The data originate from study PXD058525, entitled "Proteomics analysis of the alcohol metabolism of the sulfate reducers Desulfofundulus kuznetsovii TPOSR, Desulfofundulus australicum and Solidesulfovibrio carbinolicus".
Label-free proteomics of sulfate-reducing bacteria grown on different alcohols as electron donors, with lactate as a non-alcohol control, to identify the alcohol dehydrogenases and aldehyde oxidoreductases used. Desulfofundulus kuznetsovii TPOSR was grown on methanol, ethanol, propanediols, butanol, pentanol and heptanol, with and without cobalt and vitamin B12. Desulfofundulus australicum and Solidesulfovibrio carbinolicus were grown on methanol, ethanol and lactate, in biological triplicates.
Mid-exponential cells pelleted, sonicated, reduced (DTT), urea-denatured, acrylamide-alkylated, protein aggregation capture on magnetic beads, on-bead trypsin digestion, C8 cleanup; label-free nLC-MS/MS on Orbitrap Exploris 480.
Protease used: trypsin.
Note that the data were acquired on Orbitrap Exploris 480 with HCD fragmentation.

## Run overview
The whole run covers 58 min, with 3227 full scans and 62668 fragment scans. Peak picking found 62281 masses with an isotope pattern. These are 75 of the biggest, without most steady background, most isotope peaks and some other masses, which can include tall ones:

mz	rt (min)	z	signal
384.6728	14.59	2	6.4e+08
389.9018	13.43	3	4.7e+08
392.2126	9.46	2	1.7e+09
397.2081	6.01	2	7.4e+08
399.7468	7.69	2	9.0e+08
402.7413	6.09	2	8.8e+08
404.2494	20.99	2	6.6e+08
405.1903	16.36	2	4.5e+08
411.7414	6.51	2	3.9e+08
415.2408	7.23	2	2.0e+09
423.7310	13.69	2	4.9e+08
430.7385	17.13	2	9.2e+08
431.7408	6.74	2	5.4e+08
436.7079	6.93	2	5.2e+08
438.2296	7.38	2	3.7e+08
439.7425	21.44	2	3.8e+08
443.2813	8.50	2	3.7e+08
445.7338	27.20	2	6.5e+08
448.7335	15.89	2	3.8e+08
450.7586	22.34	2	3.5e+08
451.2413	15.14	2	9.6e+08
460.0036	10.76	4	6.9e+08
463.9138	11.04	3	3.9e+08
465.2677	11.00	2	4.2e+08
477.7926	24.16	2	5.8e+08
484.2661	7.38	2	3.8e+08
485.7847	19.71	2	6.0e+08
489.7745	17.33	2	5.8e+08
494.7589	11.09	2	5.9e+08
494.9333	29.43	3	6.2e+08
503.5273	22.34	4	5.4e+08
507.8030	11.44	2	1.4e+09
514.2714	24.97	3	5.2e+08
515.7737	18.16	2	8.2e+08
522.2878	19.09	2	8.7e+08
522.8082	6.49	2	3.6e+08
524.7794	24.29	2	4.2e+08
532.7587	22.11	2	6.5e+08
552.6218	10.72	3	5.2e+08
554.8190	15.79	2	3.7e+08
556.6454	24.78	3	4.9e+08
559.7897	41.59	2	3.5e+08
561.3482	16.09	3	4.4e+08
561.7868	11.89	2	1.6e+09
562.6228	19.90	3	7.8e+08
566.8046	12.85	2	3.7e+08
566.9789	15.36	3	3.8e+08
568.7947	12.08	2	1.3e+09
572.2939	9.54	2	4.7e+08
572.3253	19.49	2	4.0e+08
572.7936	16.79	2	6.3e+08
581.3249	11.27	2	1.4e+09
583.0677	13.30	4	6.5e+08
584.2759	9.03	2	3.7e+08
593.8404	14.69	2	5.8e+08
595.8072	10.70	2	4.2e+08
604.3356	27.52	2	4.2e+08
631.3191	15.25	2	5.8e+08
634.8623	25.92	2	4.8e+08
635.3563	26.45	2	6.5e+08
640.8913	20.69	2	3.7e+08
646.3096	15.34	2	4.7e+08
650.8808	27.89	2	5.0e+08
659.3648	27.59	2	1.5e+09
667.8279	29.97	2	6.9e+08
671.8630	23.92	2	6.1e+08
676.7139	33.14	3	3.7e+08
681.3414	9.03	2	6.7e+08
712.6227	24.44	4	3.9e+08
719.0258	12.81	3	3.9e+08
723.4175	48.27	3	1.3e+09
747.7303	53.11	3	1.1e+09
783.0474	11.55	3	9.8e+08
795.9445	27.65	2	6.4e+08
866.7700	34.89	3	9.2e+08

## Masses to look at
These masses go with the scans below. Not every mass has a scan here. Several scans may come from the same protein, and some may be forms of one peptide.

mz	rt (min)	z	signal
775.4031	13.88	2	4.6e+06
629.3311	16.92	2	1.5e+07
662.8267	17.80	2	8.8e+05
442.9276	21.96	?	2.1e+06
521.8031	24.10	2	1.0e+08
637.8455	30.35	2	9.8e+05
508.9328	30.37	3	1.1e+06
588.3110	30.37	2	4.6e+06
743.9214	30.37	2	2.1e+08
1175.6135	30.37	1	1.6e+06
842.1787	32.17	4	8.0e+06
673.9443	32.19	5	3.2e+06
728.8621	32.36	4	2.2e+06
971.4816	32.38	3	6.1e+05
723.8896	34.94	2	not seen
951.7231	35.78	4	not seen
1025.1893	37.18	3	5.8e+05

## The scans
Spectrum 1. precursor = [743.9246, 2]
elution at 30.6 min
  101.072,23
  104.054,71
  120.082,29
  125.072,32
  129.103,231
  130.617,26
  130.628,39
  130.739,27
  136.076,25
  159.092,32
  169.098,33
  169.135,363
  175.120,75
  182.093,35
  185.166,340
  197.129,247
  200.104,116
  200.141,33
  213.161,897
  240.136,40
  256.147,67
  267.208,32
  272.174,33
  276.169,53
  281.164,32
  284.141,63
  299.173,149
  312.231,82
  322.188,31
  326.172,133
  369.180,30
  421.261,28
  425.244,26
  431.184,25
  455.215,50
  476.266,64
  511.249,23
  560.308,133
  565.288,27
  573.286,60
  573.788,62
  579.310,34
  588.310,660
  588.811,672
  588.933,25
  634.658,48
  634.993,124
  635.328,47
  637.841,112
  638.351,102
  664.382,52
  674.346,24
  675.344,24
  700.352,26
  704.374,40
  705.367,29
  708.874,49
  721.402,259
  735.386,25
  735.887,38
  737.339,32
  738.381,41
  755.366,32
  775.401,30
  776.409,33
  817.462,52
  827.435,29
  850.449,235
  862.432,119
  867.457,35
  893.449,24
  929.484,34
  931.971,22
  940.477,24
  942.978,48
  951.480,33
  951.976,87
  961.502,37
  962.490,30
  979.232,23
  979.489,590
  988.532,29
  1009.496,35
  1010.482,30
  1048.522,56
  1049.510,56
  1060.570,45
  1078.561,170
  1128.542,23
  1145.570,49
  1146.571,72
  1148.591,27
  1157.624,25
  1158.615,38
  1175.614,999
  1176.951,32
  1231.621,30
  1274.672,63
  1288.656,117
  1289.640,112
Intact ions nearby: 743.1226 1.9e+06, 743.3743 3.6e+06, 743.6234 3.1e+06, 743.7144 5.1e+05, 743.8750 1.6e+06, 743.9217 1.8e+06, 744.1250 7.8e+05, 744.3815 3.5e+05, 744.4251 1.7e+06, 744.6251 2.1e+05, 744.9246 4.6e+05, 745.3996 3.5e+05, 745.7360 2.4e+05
Sequence: VLVPVEEGGSVVFR
Probability correct: 0.99
Alternative assignments: n/a
Protein: Hydrogenase (C3Y92_00580, A0A4P6HFE0, Solidesulfovibrio carbinolicus)
Fragment annotation:
mz,ion
175.120,y1
322.188,y2
421.261,y3
664.382,y6
721.402,y7
850.449,y8
979.489,y9
1078.561,y10
1175.614,y11
588.310,y11++
1274.672,y12
637.841,y12++
213.161,b2
312.231,b3
704.374,y7-NH3
579.310,y11-H2O++
185.166,a2
169.135,int VP-CO
197.129,int VP
326.172,int PVE
425.244,int VPVE
455.215,int PVEE
120.082,imm. F
588.811,y11++ isotope
Probable co-eluting peptide: QAVPAAEAANELKTPMMAPWSTNPNTTK (4+), giving b2 200.104, b3 299.173, y5 560.308, b8 738.381, y7 775.401, y8 862.432, y10 1145.570

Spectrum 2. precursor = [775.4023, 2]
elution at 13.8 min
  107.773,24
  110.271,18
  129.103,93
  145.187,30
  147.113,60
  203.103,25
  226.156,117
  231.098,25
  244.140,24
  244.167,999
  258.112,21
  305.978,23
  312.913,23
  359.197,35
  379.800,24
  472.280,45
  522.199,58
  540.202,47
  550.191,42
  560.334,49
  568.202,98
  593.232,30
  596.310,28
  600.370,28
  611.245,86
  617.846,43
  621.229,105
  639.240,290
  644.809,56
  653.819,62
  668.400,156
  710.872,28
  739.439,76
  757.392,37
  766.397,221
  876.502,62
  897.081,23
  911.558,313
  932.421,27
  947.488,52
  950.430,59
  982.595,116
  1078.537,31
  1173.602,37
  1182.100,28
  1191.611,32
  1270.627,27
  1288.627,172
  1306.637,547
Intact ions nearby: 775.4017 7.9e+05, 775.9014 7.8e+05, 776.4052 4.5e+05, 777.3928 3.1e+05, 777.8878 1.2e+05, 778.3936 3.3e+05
Sequence: EGEDHAPTLKLDPK
Probability correct: 0.99
Alternative assignments: n/a
Protein: Hydrogenase (C3Y92_00580, A0A4P6HFE0, Solidesulfovibrio carbinolicus)
Fragment annotation:
mz,ion
147.113,y1
244.167,y2
359.197,y3
472.280,y4
600.370,y5
911.558,y8
982.595,y9
560.334,y10++
617.846,y11++
710.872,y13++
568.202,b5
639.240,b6
950.430,b9
1078.537,b10
1191.611,b11
596.310,b11++
1306.637,b12
653.819,b12++
129.103,y1-H2O
226.156,y2-H2O
550.191,b5-H2O
621.229,b6-H2O
932.421,b9-H2O
1173.602,b11-H2O
1288.627,b12-H2O
644.809,b12-H2O++
611.245,a6
766.397,p-H2O++
668.400,int PTLKLD

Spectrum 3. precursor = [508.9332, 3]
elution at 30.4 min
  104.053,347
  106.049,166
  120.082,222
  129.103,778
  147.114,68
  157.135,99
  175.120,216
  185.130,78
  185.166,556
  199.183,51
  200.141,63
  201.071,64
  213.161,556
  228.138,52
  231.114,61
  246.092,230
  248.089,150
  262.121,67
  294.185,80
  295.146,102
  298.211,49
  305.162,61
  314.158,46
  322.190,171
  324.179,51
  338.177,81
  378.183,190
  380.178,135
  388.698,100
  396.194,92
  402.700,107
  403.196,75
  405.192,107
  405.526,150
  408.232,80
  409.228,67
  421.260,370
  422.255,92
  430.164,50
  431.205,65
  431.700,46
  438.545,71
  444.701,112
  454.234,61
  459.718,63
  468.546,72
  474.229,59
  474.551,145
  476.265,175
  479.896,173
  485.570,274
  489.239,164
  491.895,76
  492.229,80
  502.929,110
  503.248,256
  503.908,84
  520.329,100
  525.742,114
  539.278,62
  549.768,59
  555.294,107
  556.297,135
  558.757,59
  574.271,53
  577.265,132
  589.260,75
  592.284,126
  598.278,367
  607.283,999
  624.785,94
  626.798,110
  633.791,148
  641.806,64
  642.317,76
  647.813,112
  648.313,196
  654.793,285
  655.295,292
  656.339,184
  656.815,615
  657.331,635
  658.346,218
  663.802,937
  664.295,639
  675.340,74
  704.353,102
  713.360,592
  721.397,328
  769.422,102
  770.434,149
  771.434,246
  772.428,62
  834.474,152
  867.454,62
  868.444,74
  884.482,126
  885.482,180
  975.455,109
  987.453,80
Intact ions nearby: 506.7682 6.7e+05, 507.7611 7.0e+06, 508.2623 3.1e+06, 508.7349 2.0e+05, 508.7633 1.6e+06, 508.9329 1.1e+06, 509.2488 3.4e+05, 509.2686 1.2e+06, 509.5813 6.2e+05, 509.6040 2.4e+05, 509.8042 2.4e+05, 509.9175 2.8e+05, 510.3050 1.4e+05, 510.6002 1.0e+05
Against scan 1, this peptide measures about 37.94 Da heavier. Recurring here: that scan's b2, y1, y2, y3 and y7. Moved by the same mass, divided by the ion's charge: scan 1's y11++ to 607.283, y12++ to 656.815.
Sequence: VLVPVEEGGSVVFR plus a calcium ion in place of two protons (+37.947 Da), site not determined
Probability correct: 0.90
Alternative assignments: n/a
Protein: Hydrogenase (C3Y92_00580, A0A4P6HFE0, Solidesulfovibrio carbinolicus)
Fragment annotation:
mz,ion
175.120,y1
322.190,y2
421.260,y3
520.329,y4
721.397,y7
558.757,y10++
607.283,y11++
405.192,y11+++
656.815,y12++
713.360,y13++
213.161,b2
675.340,b6
305.162,y2-NH3
324.179,y6-NH3++
598.278,y11-H2O++
647.813,y12-H2O++
648.313,y12-NH3++
704.353,y13-H2O++
657.331,b6-H2O
987.453,b10-H2O
185.166,a2
502.929,p-H2O+++
503.248,p-NH3+++
120.082,imm. F
405.526,y11+++ isotope

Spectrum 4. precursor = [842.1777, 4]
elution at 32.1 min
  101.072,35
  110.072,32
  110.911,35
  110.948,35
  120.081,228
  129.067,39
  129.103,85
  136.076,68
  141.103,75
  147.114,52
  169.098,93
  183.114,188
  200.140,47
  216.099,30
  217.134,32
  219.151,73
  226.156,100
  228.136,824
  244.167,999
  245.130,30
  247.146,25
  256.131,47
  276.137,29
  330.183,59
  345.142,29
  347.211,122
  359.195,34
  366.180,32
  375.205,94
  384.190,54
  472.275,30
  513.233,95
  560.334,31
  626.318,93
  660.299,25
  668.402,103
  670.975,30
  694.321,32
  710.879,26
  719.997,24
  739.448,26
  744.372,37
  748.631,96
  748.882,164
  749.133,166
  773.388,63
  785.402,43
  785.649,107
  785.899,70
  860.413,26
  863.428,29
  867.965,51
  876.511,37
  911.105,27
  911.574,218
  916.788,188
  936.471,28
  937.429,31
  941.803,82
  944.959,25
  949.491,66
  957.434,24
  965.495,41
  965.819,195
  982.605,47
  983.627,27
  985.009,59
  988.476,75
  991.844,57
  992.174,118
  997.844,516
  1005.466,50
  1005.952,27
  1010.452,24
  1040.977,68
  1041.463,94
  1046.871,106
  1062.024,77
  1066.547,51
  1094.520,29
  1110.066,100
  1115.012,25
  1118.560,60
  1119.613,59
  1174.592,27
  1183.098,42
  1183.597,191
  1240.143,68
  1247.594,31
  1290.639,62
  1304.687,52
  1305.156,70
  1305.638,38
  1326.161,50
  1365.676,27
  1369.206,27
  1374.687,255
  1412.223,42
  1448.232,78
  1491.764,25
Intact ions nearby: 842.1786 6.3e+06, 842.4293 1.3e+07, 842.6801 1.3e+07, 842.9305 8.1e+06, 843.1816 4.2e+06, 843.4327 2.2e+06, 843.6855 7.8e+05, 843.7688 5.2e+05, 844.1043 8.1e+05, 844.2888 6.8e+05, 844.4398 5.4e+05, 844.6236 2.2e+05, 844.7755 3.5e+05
Compared with scan 2, this peptide measures about 1815.89 Da heavier. Recurring here: scan 2's y1, y2, y3, y4, y8, y9, y10++ and y13++.
Sequence: GAVFPASQELFSYAYGKEGEDHAPTLKLDPK
Probability correct: 0.99
Alternative assignments: n/a
Protein: Hydrogenase (C3Y92_00580, A0A4P6HFE0, Solidesulfovibrio carbinolicus)
Fragment annotation:
mz,ion
147.114,y1
244.167,y2
359.195,y3
472.275,y4
911.574,y8
982.605,y9
560.334,y10++
710.879,y13++
867.965,y16++
949.491,y17++
985.009,y18++
1066.547,y19++
1110.066,y20++
1183.597,y21++
1240.143,y22++
1412.223,y25++
941.803,y25+++
965.495,y26+++
997.844,y27+++
1046.871,y28+++
785.402,y28++++
129.067,b2
228.136,b3
375.205,b4
129.103,y1-H2O
226.156,y2-H2O
1174.592,y21-H2O++
1115.012,b21-H2O++
1374.687,b26-H2O++
101.072,a2
200.140,a3
347.211,a4
141.103,int PA-CO
169.098,int PA
216.099,int SQ
217.134,int FP-CO
219.151,int VF-CO
245.130,int FP
247.146,int VF
256.131,int PAS
345.142,int SQE
384.190,int PASQ
513.233,int PASQE
626.318,int PASQEL
668.402,int PTLKLD
110.072,imm. H
120.081,imm. F
136.076,imm. Y
785.649,y28++++ isotope
785.899,y28++++ 2nd isotope

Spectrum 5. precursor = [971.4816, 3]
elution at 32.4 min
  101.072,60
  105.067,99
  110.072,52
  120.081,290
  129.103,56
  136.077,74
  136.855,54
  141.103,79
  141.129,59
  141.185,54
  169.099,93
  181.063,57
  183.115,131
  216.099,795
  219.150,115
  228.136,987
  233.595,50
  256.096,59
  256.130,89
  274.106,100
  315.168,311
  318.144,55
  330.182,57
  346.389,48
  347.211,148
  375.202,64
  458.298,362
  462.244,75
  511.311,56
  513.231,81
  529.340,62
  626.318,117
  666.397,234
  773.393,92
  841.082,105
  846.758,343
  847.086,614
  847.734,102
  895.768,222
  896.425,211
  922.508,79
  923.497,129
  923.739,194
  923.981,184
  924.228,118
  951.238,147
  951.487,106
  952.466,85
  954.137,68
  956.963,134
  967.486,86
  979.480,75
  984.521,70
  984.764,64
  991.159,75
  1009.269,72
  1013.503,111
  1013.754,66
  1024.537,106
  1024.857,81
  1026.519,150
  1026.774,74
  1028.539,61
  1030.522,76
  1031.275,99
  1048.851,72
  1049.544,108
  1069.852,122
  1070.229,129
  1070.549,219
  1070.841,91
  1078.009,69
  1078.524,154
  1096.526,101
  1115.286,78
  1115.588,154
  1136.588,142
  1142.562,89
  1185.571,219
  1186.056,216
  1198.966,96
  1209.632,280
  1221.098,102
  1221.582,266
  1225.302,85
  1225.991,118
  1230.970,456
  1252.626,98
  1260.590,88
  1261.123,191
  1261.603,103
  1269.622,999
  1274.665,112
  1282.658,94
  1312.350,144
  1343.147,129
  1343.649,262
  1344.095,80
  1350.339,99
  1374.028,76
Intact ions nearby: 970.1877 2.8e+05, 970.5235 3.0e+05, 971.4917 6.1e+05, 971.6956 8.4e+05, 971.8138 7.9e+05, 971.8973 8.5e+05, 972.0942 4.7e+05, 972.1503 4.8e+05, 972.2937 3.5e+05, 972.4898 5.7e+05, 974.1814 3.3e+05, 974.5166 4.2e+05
Compared with scan 4, this peptide measures about 453.26 Da lighter. Shared peaks include scan 4's b3 and b4. Moved by the same mass, divided by the ion's charge: scan 4's y9 to 529.340 (y5 here), y21++ to 956.963 (y17++ here), y22++ to 1013.503 (y18++ here), y25++ to 1185.571 (y21++ here), y28+++ to 895.768 (y24+++ here).
Sequence: GAVFPASQELFSYAYGKEGEDHAPTLK
Probability correct: 0.90
Alternative assignments: n/a
Protein: Hydrogenase (C3Y92_00580, A0A4P6HFE0, Solidesulfovibrio carbinolicus)
Fragment annotation:
mz,ion
458.298,y4
529.340,y5
666.397,y6
967.486,y9
1096.526,y10
956.963,y17++
1013.503,y18++
1078.009,y19++
1185.571,y21++
1221.098,y22++
1269.622,y23++
1343.147,y24++
895.768,y24+++
952.466,y26+++
228.136,b3
375.202,b4
129.103,y1-H2O
1078.524,y10-H2O
1260.590,y23-H2O++
1261.123,y23-NH3++
101.072,a2
347.211,a4
256.130,int PAS
315.168,int GKE
513.231,int PASQE
626.318,int PASQEL
110.072,imm. H
120.081,imm. F
136.077,imm. Y
1343.649,y24++ isotope

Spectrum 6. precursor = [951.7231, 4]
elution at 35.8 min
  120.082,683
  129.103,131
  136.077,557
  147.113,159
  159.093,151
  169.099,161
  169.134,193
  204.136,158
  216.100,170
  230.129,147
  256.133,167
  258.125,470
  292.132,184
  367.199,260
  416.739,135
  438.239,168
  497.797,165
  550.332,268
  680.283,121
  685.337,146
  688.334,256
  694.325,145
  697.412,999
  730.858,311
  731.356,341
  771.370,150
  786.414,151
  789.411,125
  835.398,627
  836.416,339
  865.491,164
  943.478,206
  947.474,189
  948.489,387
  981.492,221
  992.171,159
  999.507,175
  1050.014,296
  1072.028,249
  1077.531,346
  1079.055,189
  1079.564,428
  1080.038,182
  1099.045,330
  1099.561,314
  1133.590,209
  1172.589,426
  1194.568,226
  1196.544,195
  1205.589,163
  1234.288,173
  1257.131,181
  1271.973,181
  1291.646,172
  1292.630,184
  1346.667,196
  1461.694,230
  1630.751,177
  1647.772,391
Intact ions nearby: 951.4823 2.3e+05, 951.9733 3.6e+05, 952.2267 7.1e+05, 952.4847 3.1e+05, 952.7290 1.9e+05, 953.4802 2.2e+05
Sequence: QYDPARAPVFGSDATAPPKGAVFPASQELFSYAYGK
Probability correct: 0.90
Alternative assignments: n/a
Protein: Hydrogenase (C3Y92_00580, A0A4P6HFE0, Solidesulfovibrio carbinolicus)
Fragment annotation:
mz,ion
147.113,y1
204.136,y2
367.199,y3
438.239,y4
688.334,y6
835.398,y7
948.489,y8
1077.531,y9
1205.589,y10
1292.630,y11
730.858,y13++
1079.055,y20++
292.132,b2
731.356,b6
1647.772,b16
1099.045,b22++
1172.589,b23++
129.103,y1-H2O
981.492,b9-NH3
694.325,b13-NH3++
1630.751,b16-NH3
1291.646,b26-NH3++
947.474,p-NH3++++
169.099,int PA
216.100,int SQ
256.133,int PAS
120.082,imm. F
136.077,imm. Y
1079.564,y20++ isotope

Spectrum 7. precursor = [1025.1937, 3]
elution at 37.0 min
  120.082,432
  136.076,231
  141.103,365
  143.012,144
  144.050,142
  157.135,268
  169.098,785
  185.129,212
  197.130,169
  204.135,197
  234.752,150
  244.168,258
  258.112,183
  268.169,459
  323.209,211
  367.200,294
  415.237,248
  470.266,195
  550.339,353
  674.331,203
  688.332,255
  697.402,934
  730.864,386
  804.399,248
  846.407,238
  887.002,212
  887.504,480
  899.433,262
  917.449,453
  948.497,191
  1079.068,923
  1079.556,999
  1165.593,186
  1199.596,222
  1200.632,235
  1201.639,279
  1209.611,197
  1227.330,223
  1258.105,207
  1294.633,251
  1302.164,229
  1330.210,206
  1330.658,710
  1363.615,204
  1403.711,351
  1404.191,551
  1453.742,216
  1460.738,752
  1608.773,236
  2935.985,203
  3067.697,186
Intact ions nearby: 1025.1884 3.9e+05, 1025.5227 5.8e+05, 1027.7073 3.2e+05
Compared with scan 6, this peptide measures about 730.30 Da lighter. Shared peaks include that scan's y2, y3, y6, y8, y13++ and y20++. Moved by the same mass: scan 6's b16 to 917.449 (b10 here).
Sequence: APVFGSDATAPPKGAVFPASQELFSYAYGK
Probability correct: 0.90
Alternative assignments: n/a
Protein: Hydrogenase (C3Y92_00580, A0A4P6HFE0, Solidesulfovibrio carbinolicus)
Fragment annotation:
mz,ion
204.135,y2
367.200,y3
688.332,y6
948.497,y8
1460.738,y13
730.864,y13++
804.399,y14++
1079.068,y20++
1200.632,y23++
1403.711,y27++
169.098,b2
268.169,b3
415.237,b4
674.331,b7
846.407,b9
917.449,b10
899.433,b10-H2O
141.103,a2
197.130,int PV
258.112,int QE
323.209,int PPK
550.339,int PPKGAV
120.082,imm. F
136.076,imm. Y

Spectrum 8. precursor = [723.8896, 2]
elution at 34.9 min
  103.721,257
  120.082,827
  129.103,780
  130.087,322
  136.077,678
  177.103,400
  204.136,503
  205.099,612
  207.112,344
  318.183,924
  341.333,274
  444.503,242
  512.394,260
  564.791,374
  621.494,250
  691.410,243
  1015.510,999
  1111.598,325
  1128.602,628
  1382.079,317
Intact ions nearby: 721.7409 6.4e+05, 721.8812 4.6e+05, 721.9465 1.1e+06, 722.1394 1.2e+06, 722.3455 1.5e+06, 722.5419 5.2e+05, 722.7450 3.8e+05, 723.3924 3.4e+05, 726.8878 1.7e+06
Sequence: GFLIFDRVYMGK as its M+1 isotope
Probability correct: 0.90
Alternative assignments: n/a
Protein: Hydrogenase (C3Y92_00580, A0A4P6HFE0, Solidesulfovibrio carbinolicus)
Fragment annotation:
mz,ion
204.136,y2
1015.510,y8
1128.602,y9
205.099,b2
318.183,b3
1111.598,b9
129.103,y1-H2O
130.087,y1-NH3
177.103,a2
120.082,imm. F
136.077,imm. Y

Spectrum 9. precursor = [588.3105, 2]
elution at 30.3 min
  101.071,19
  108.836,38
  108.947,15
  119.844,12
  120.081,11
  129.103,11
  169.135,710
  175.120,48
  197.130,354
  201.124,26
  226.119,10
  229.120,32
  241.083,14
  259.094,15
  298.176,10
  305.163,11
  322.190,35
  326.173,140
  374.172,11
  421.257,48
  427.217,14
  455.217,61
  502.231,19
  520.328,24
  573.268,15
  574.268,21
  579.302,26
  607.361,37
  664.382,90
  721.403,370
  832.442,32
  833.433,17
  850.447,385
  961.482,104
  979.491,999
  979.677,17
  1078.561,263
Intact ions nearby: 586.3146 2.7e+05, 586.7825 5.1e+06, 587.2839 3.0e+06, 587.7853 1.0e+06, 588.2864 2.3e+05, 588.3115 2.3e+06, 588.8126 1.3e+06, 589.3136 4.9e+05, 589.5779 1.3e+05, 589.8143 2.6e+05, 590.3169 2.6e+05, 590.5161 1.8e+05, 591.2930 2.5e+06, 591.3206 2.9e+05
Against scan 1, the neutral mass is about 311.23 Da lighter. The two peak together, so the shorter may have broken off the longer in the ion source. Recurring here: that scan's y1, y2, y3, y6, y7, y8, y9 and y10.
Sequence: PVEEGGSVVFR
Probability correct: 0.99
Alternative assignments: n/a
Protein: Hydrogenase (C3Y92_00580, A0A4P6HFE0, Solidesulfovibrio carbinolicus)
Fragment annotation:
mz,ion
175.120,y1
322.190,y2
421.257,y3
520.328,y4
607.361,y5
664.382,y6
721.403,y7
850.447,y8
979.491,y9
1078.561,y10
197.130,b2
326.173,b3
455.217,b4
305.163,y2-NH3
832.442,y8-H2O
961.482,y9-H2O
169.135,a2
298.176,a3
579.302,p-H2O++
201.124,int VE-CO
229.120,int VE
241.083,int EE-H2O
259.094,int EE
120.081,imm. F

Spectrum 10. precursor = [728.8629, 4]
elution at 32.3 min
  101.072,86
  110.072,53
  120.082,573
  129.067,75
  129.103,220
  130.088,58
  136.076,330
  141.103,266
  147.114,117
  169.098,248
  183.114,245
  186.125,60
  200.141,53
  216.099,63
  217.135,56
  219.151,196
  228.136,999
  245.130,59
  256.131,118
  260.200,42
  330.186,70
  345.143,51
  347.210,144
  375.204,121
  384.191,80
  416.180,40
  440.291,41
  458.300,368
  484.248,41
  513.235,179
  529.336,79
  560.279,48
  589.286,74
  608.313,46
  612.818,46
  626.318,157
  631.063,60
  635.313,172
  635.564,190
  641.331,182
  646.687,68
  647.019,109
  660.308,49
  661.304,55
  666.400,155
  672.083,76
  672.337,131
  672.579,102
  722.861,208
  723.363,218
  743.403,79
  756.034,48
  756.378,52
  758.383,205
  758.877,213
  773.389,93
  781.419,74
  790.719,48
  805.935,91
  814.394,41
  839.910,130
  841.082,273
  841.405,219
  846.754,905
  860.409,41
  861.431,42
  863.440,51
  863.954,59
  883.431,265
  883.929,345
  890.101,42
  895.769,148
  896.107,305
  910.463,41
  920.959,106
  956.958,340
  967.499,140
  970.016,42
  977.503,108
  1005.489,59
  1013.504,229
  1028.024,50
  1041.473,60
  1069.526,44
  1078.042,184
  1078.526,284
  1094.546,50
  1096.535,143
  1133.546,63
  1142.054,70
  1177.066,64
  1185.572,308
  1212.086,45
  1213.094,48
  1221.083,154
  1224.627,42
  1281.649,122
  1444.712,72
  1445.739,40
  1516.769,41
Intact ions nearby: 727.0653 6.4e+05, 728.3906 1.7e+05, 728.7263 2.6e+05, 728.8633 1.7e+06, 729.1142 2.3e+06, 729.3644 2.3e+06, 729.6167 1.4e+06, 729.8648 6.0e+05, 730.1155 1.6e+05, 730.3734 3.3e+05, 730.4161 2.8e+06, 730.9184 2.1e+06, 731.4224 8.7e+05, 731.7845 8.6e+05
The same neutral mass as scan 5, in a different charge state and at about the same time. Shared peaks include that scan's y6, y9, y10, y17++, y18++, y21++, y22++ and y24+++.
Sequence: GAVFPASQELFSYAYGKEGEDHAPTLK
Probability correct: 0.99
Alternative assignments: n/a
Protein: Hydrogenase (C3Y92_00580, A0A4P6HFE0, Solidesulfovibrio carbinolicus)
Fragment annotation:
mz,ion
147.114,y1
260.200,y2
458.300,y4
529.336,y5
666.400,y6
781.419,y7
910.463,y8
967.499,y9
484.248,y9++
1096.535,y10
1224.627,y11
612.818,y11++
1281.649,y12
641.331,y12++
1444.712,y13
722.861,y13++
839.910,y15++
560.279,y15+++
883.431,y16++
589.286,y16+++
956.958,y17++
1013.504,y18++
1078.042,y19++
1142.054,y20++
1185.572,y21++
790.719,y21+++
1221.083,y22++
814.394,y22+++
846.754,y23+++
895.769,y24+++
672.083,y24++++
129.067,b2
228.136,b3
375.204,b4
758.383,b8
129.103,y1-H2O
130.088,y1-NH3
440.291,y4-H2O
1078.526,y10-H2O
1069.526,y19-NH3++
1133.546,y20-NH3++
1177.066,y21-NH3++
1212.086,y22-H2O++
101.072,a2
200.141,a3
347.210,a4
141.103,int PA-CO
169.098,int PA
186.125,int GK
216.099,int SQ
217.135,int FP-CO
245.130,int FP
256.131,int PAS
345.143,int SQE
384.191,int PASQ
416.180,int ASQE
513.235,int PASQE
626.318,int PASQEL
110.072,imm. H
120.082,imm. F
136.076,imm. Y
672.337,y24++++ isotope
723.363,y13++ isotope
883.929,y16++ isotope
896.107,y24+++ isotope

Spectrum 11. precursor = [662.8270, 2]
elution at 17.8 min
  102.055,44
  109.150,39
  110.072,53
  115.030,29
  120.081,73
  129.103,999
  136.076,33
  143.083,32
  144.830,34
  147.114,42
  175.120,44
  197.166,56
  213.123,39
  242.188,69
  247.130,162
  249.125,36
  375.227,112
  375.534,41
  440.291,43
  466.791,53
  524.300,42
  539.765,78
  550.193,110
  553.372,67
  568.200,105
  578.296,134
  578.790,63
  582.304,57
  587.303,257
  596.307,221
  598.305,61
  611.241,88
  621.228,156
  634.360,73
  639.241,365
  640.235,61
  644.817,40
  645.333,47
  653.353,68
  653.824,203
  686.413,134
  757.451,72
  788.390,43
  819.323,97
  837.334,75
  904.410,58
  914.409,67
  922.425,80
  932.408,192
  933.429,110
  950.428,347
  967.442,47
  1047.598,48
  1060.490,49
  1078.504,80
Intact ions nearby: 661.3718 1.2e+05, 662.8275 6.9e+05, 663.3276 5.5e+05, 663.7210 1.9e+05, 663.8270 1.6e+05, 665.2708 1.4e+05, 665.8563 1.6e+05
Relative to scan 2, this peptide measures about 225.15 Da lighter. Recurring here: scan 2's b5, b6, b9 and b11++. Shifted by that mass, divided by the ion's charge: scan 2's y4 to 247.130 (y2 here), y5 to 375.227 (y3 here), y8 to 686.413 (y6 here), y9 to 757.451 (y7 here), y13++ to 598.305 (y11++ here).
Sequence: EGEDHAPTLKLD
Probability correct: 0.99
Alternative assignments: n/a
Protein: Hydrogenase (C3Y92_00580, A0A4P6HFE0, Solidesulfovibrio carbinolicus)
Fragment annotation:
mz,ion
247.130,y2
375.227,y3
686.413,y6
757.451,y7
598.305,y11++
568.200,b5
639.241,b6
950.428,b9
539.765,b10++
596.307,b11++
550.193,b5-H2O
621.228,b6-H2O
932.408,b9-H2O
587.303,b11-H2O++
102.055,a1
611.241,a6
653.824,p-H2O++
242.188,int LK
440.291,int PTLK
553.372,int PTLKL
110.072,imm. H

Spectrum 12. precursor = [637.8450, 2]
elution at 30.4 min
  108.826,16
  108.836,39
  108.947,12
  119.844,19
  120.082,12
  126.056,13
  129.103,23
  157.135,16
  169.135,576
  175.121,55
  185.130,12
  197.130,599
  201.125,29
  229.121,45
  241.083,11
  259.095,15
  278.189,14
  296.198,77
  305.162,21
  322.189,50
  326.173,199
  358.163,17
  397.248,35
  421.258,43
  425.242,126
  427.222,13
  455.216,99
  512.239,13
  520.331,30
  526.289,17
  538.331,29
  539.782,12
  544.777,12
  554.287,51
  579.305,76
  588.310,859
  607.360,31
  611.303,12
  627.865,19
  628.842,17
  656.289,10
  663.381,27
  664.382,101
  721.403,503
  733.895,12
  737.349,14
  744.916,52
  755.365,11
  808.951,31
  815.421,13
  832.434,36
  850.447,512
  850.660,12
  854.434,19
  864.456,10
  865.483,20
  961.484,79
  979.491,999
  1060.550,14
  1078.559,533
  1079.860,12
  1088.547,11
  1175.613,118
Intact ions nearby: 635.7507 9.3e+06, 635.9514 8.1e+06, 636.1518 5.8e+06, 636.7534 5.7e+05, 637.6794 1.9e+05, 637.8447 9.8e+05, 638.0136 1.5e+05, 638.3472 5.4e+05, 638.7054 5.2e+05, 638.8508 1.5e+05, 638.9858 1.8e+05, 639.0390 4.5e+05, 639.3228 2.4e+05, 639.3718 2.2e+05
Relative to scan 9, this peptide measures about 99.07 Da heavier. The two peak together, so the shorter may have broken off the longer in the ion source. Recurring here: scan 9's y3, y4, y5, y6, y7, y8, y9 and y10. Shifted by that mass: scan 9's b2 to 296.198 (b3 here), b3 to 425.242 (b4 here), b4 to 554.287 (b5 here).
Sequence: VPVEEGGSVVFR
Probability correct: 0.99
Alternative assignments: n/a
Protein: Hydrogenase (C3Y92_00580, A0A4P6HFE0, Solidesulfovibrio carbinolicus)
Fragment annotation:
mz,ion
175.121,y1
322.189,y2
421.258,y3
520.331,y4
607.360,y5
664.382,y6
721.403,y7
850.447,y8
979.491,y9
1078.559,y10
539.782,y10++
1175.613,y11
588.310,y11++
197.130,b2
296.198,b3
425.242,b4
554.287,b5
611.303,b6
755.365,b8
854.434,b9
305.162,y2-NH3
832.434,y8-H2O
961.484,y9-H2O
1060.550,y10-H2O
579.305,y11-H2O++
278.189,b3-H2O
737.349,b8-H2O
169.135,a2
397.248,a4
526.289,a5
628.842,p-H2O++
201.125,int VE-CO
229.121,int VE
241.083,int EE-H2O
259.095,int EE
326.173,int PVE
358.163,int VEE
455.216,int PVEE
512.239,int PVEEG
120.082,imm. F

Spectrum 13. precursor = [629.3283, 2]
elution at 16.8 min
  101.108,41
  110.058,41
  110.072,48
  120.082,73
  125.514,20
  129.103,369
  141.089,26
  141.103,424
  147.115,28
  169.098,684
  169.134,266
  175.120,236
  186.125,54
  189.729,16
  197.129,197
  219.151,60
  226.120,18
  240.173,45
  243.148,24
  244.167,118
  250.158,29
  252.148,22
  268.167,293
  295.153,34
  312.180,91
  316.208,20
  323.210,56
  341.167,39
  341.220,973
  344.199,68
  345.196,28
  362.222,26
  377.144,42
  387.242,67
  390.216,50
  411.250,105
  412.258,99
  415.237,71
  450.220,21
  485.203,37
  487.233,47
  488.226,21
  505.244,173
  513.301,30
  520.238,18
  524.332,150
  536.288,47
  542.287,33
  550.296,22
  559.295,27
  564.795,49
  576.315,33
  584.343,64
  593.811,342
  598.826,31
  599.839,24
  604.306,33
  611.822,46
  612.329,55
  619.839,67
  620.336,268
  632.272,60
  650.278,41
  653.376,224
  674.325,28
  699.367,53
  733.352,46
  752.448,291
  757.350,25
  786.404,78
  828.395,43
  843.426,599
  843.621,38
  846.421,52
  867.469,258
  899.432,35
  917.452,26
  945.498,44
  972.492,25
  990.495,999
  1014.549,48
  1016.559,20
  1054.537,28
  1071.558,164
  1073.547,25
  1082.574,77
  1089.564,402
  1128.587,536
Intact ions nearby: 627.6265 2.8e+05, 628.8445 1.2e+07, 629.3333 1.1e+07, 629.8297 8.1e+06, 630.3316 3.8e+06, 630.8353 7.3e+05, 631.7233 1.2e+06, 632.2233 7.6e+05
Compared with scan 7, this peptide measures about 1815.92 Da lighter. The peaks in common include that scan's b2, b3 and b4.
Sequence: APVFGSDATAPPK
Probability correct: 0.90
Alternative assignments: n/a
Protein: Hydrogenase (C3Y92_00580, A0A4P6HFE0, Solidesulfovibrio carbinolicus)
Fragment annotation:
mz,ion
147.115,y1
244.167,y2
341.220,y3
412.258,y4
513.301,y5
584.343,y6
699.367,y7
786.404,y8
843.426,y9
990.495,y10
1089.564,y11
593.811,y12++
169.098,b2
268.167,b3
415.237,b4
559.295,b6
129.103,y1-H2O
323.210,y3-H2O
972.492,y10-H2O
487.233,y10-NH3++
1071.558,y11-H2O
250.158,b3-H2O
828.395,b9-H2O
899.432,b10-H2O
141.103,a2
240.173,a3
387.242,a4
169.134,int PV-CO
197.129,int PV
344.199,int PVF
101.108,imm. K
120.082,imm. F

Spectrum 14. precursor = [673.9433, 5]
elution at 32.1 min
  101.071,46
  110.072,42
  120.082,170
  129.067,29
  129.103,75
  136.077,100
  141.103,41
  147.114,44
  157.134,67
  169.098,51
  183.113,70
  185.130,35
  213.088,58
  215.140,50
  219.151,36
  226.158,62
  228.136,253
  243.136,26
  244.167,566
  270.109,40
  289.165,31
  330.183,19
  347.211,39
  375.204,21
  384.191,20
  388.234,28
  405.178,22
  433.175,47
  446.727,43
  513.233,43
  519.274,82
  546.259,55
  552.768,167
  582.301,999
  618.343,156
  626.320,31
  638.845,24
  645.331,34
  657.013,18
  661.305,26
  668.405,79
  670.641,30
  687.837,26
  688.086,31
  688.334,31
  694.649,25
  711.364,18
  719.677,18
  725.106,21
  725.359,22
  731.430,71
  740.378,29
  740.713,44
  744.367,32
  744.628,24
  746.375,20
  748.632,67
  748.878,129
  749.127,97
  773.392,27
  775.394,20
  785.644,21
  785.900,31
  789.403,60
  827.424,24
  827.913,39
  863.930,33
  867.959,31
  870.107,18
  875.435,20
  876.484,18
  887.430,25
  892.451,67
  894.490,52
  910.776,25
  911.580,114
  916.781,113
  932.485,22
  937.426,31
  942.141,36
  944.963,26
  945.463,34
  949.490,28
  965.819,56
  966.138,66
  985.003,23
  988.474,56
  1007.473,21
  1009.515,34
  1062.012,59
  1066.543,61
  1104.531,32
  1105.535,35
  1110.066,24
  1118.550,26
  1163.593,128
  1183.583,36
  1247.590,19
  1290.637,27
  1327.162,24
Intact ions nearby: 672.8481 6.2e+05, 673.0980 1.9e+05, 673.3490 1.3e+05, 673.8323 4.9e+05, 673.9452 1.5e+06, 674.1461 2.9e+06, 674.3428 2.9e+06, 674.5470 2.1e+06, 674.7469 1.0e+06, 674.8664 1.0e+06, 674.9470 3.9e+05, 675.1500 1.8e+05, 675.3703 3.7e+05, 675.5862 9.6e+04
Same neutral mass as scan 4, at another charge and at about the same time. Recurring here: that scan's y1, y2, y16++, y17++, y18++, y19++, y20++ and y21++.
Sequence: GAVFPASQELFSYAYGKEGEDHAPTLKLDPK
Probability correct: 0.90
Alternative assignments: n/a
Protein: Hydrogenase (C3Y92_00580, A0A4P6HFE0, Solidesulfovibrio carbinolicus)
Fragment annotation:
mz,ion
147.114,y1
244.167,y2
775.394,y14++
867.959,y16++
949.490,y17++
985.003,y18++
657.013,y18+++
1066.543,y19++
711.364,y19+++
1110.066,y20++
740.378,y20+++
1183.583,y21++
789.403,y21+++
870.107,y23+++
129.067,b2
228.136,b3
375.204,b4
887.430,b9
129.103,y1-H2O
226.158,y2-H2O
101.071,a2
347.211,a4
384.191,int PASQ
513.233,int PASQE
626.320,int PASQEL
668.405,int PTLKLD
110.072,imm. H
120.082,imm. F
136.077,imm. Y
740.713,y20+++ isotope
Probable co-eluting peptide: ALPGDYIVMVGGR (2+), giving b2 185.130, y3 289.165, y4 388.234, y5 519.274, y6 618.343, y7 731.430, y8 894.490, y9 1009.515, y11 1163.593

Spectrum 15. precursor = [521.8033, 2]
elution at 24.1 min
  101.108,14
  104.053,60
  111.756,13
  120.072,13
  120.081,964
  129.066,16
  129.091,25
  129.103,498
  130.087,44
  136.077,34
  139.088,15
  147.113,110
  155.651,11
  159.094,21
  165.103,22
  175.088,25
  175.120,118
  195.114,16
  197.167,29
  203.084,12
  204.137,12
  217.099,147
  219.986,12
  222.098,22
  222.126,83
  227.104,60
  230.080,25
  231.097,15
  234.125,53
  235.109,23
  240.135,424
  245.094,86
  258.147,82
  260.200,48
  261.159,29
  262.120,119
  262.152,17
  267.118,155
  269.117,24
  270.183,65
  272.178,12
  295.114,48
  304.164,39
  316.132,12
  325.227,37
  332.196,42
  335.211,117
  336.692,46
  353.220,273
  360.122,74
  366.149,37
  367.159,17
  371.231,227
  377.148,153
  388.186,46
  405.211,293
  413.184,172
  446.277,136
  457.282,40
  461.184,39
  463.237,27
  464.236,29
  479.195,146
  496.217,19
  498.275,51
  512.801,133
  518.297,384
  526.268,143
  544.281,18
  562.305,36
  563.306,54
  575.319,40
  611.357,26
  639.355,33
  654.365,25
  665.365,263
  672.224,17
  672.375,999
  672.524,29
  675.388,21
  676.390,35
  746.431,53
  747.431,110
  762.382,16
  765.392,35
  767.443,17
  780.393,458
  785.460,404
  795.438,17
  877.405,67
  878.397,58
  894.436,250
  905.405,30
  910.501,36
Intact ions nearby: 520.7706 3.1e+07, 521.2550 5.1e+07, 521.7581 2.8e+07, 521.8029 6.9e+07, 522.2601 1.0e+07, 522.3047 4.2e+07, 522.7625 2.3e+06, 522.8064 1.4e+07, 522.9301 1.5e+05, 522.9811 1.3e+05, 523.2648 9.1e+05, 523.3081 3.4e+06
Sequence: EKLPEWLK
Probability correct: 0.99
Alternative assignments: n/a
Protein: Hydrogenase (C3Y92_00580, A0A4P6HFE0, Solidesulfovibrio carbinolicus)
Fragment annotation:
mz,ion
147.113,y1
260.200,y2
446.277,y3
575.319,y4
672.375,y5
336.692,y5++
785.460,y6
457.282,y7++
258.147,b2
371.231,b3
129.103,y1-H2O
130.087,y1-NH3
654.365,y5-H2O
767.443,y6-H2O
240.135,b2-H2O
353.220,b3-H2O
765.392,b6-H2O
512.801,p-H2O++
413.184,int PEW
526.268,int LPEW
101.108,imm. K
159.094,imm. W
Probable co-eluting peptide: MYAIVMAGGK (2+), giving y2 204.137, y3 261.159, b2 295.114, y4 332.196, b3 366.149, y5 463.237, y6 562.305, y7 675.388, y8 746.431

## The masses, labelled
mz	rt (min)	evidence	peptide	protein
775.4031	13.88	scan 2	EGEDHAPTLKLDPK	Hydrogenase (A0A4P6HFE0)
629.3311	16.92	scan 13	APVFGSDATAPPK	Hydrogenase (A0A4P6HFE0)
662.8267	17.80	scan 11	EGEDHAPTLKLD	Hydrogenase (A0A4P6HFE0)
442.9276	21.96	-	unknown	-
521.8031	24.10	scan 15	EKLPEWLK	Hydrogenase (A0A4P6HFE0)
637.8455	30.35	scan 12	VPVEEGGSVVFR	Hydrogenase (A0A4P6HFE0)
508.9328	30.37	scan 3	VLVPVEEGGSVVFR with a calcium ion in place of two protons (+37.947 Da); the site is not settled	Hydrogenase (A0A4P6HFE0)
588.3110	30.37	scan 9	PVEEGGSVVFR	Hydrogenase (A0A4P6HFE0)
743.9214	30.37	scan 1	VLVPVEEGGSVVFR	Hydrogenase (A0A4P6HFE0)
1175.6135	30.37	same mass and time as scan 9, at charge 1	PVEEGGSVVFR	Hydrogenase (A0A4P6HFE0)
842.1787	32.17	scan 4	GAVFPASQELFSYAYGKEGEDHAPTLKLDPK	Hydrogenase (A0A4P6HFE0)
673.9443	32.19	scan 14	GAVFPASQELFSYAYGKEGEDHAPTLKLDPK	Hydrogenase (A0A4P6HFE0)
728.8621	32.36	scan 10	GAVFPASQELFSYAYGKEGEDHAPTLK	Hydrogenase (A0A4P6HFE0)
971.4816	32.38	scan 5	GAVFPASQELFSYAYGKEGEDHAPTLK	Hydrogenase (A0A4P6HFE0)
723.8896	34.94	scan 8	GFLIFDRVYMGK as its M+1 isotope	Hydrogenase (A0A4P6HFE0)
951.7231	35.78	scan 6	QYDPARAPVFGSDATAPPKGAVFPASQELFSYAYGK	Hydrogenase (A0A4P6HFE0)
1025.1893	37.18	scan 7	APVFGSDATAPPKGAVFPASQELFSYAYGK	Hydrogenase (A0A4P6HFE0)

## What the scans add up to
- Scans 1, 2, 3, 4, 5, 6, 7, 8, 9, 10, 11, 12, 13, 14 and 15: 12 peptides of Hydrogenase (C3Y92_00580, A0A4P6HFE0, Solidesulfovibrio carbinolicus). These scans cover residues 10-17, 25-88 and 106-117 of its 348 residues.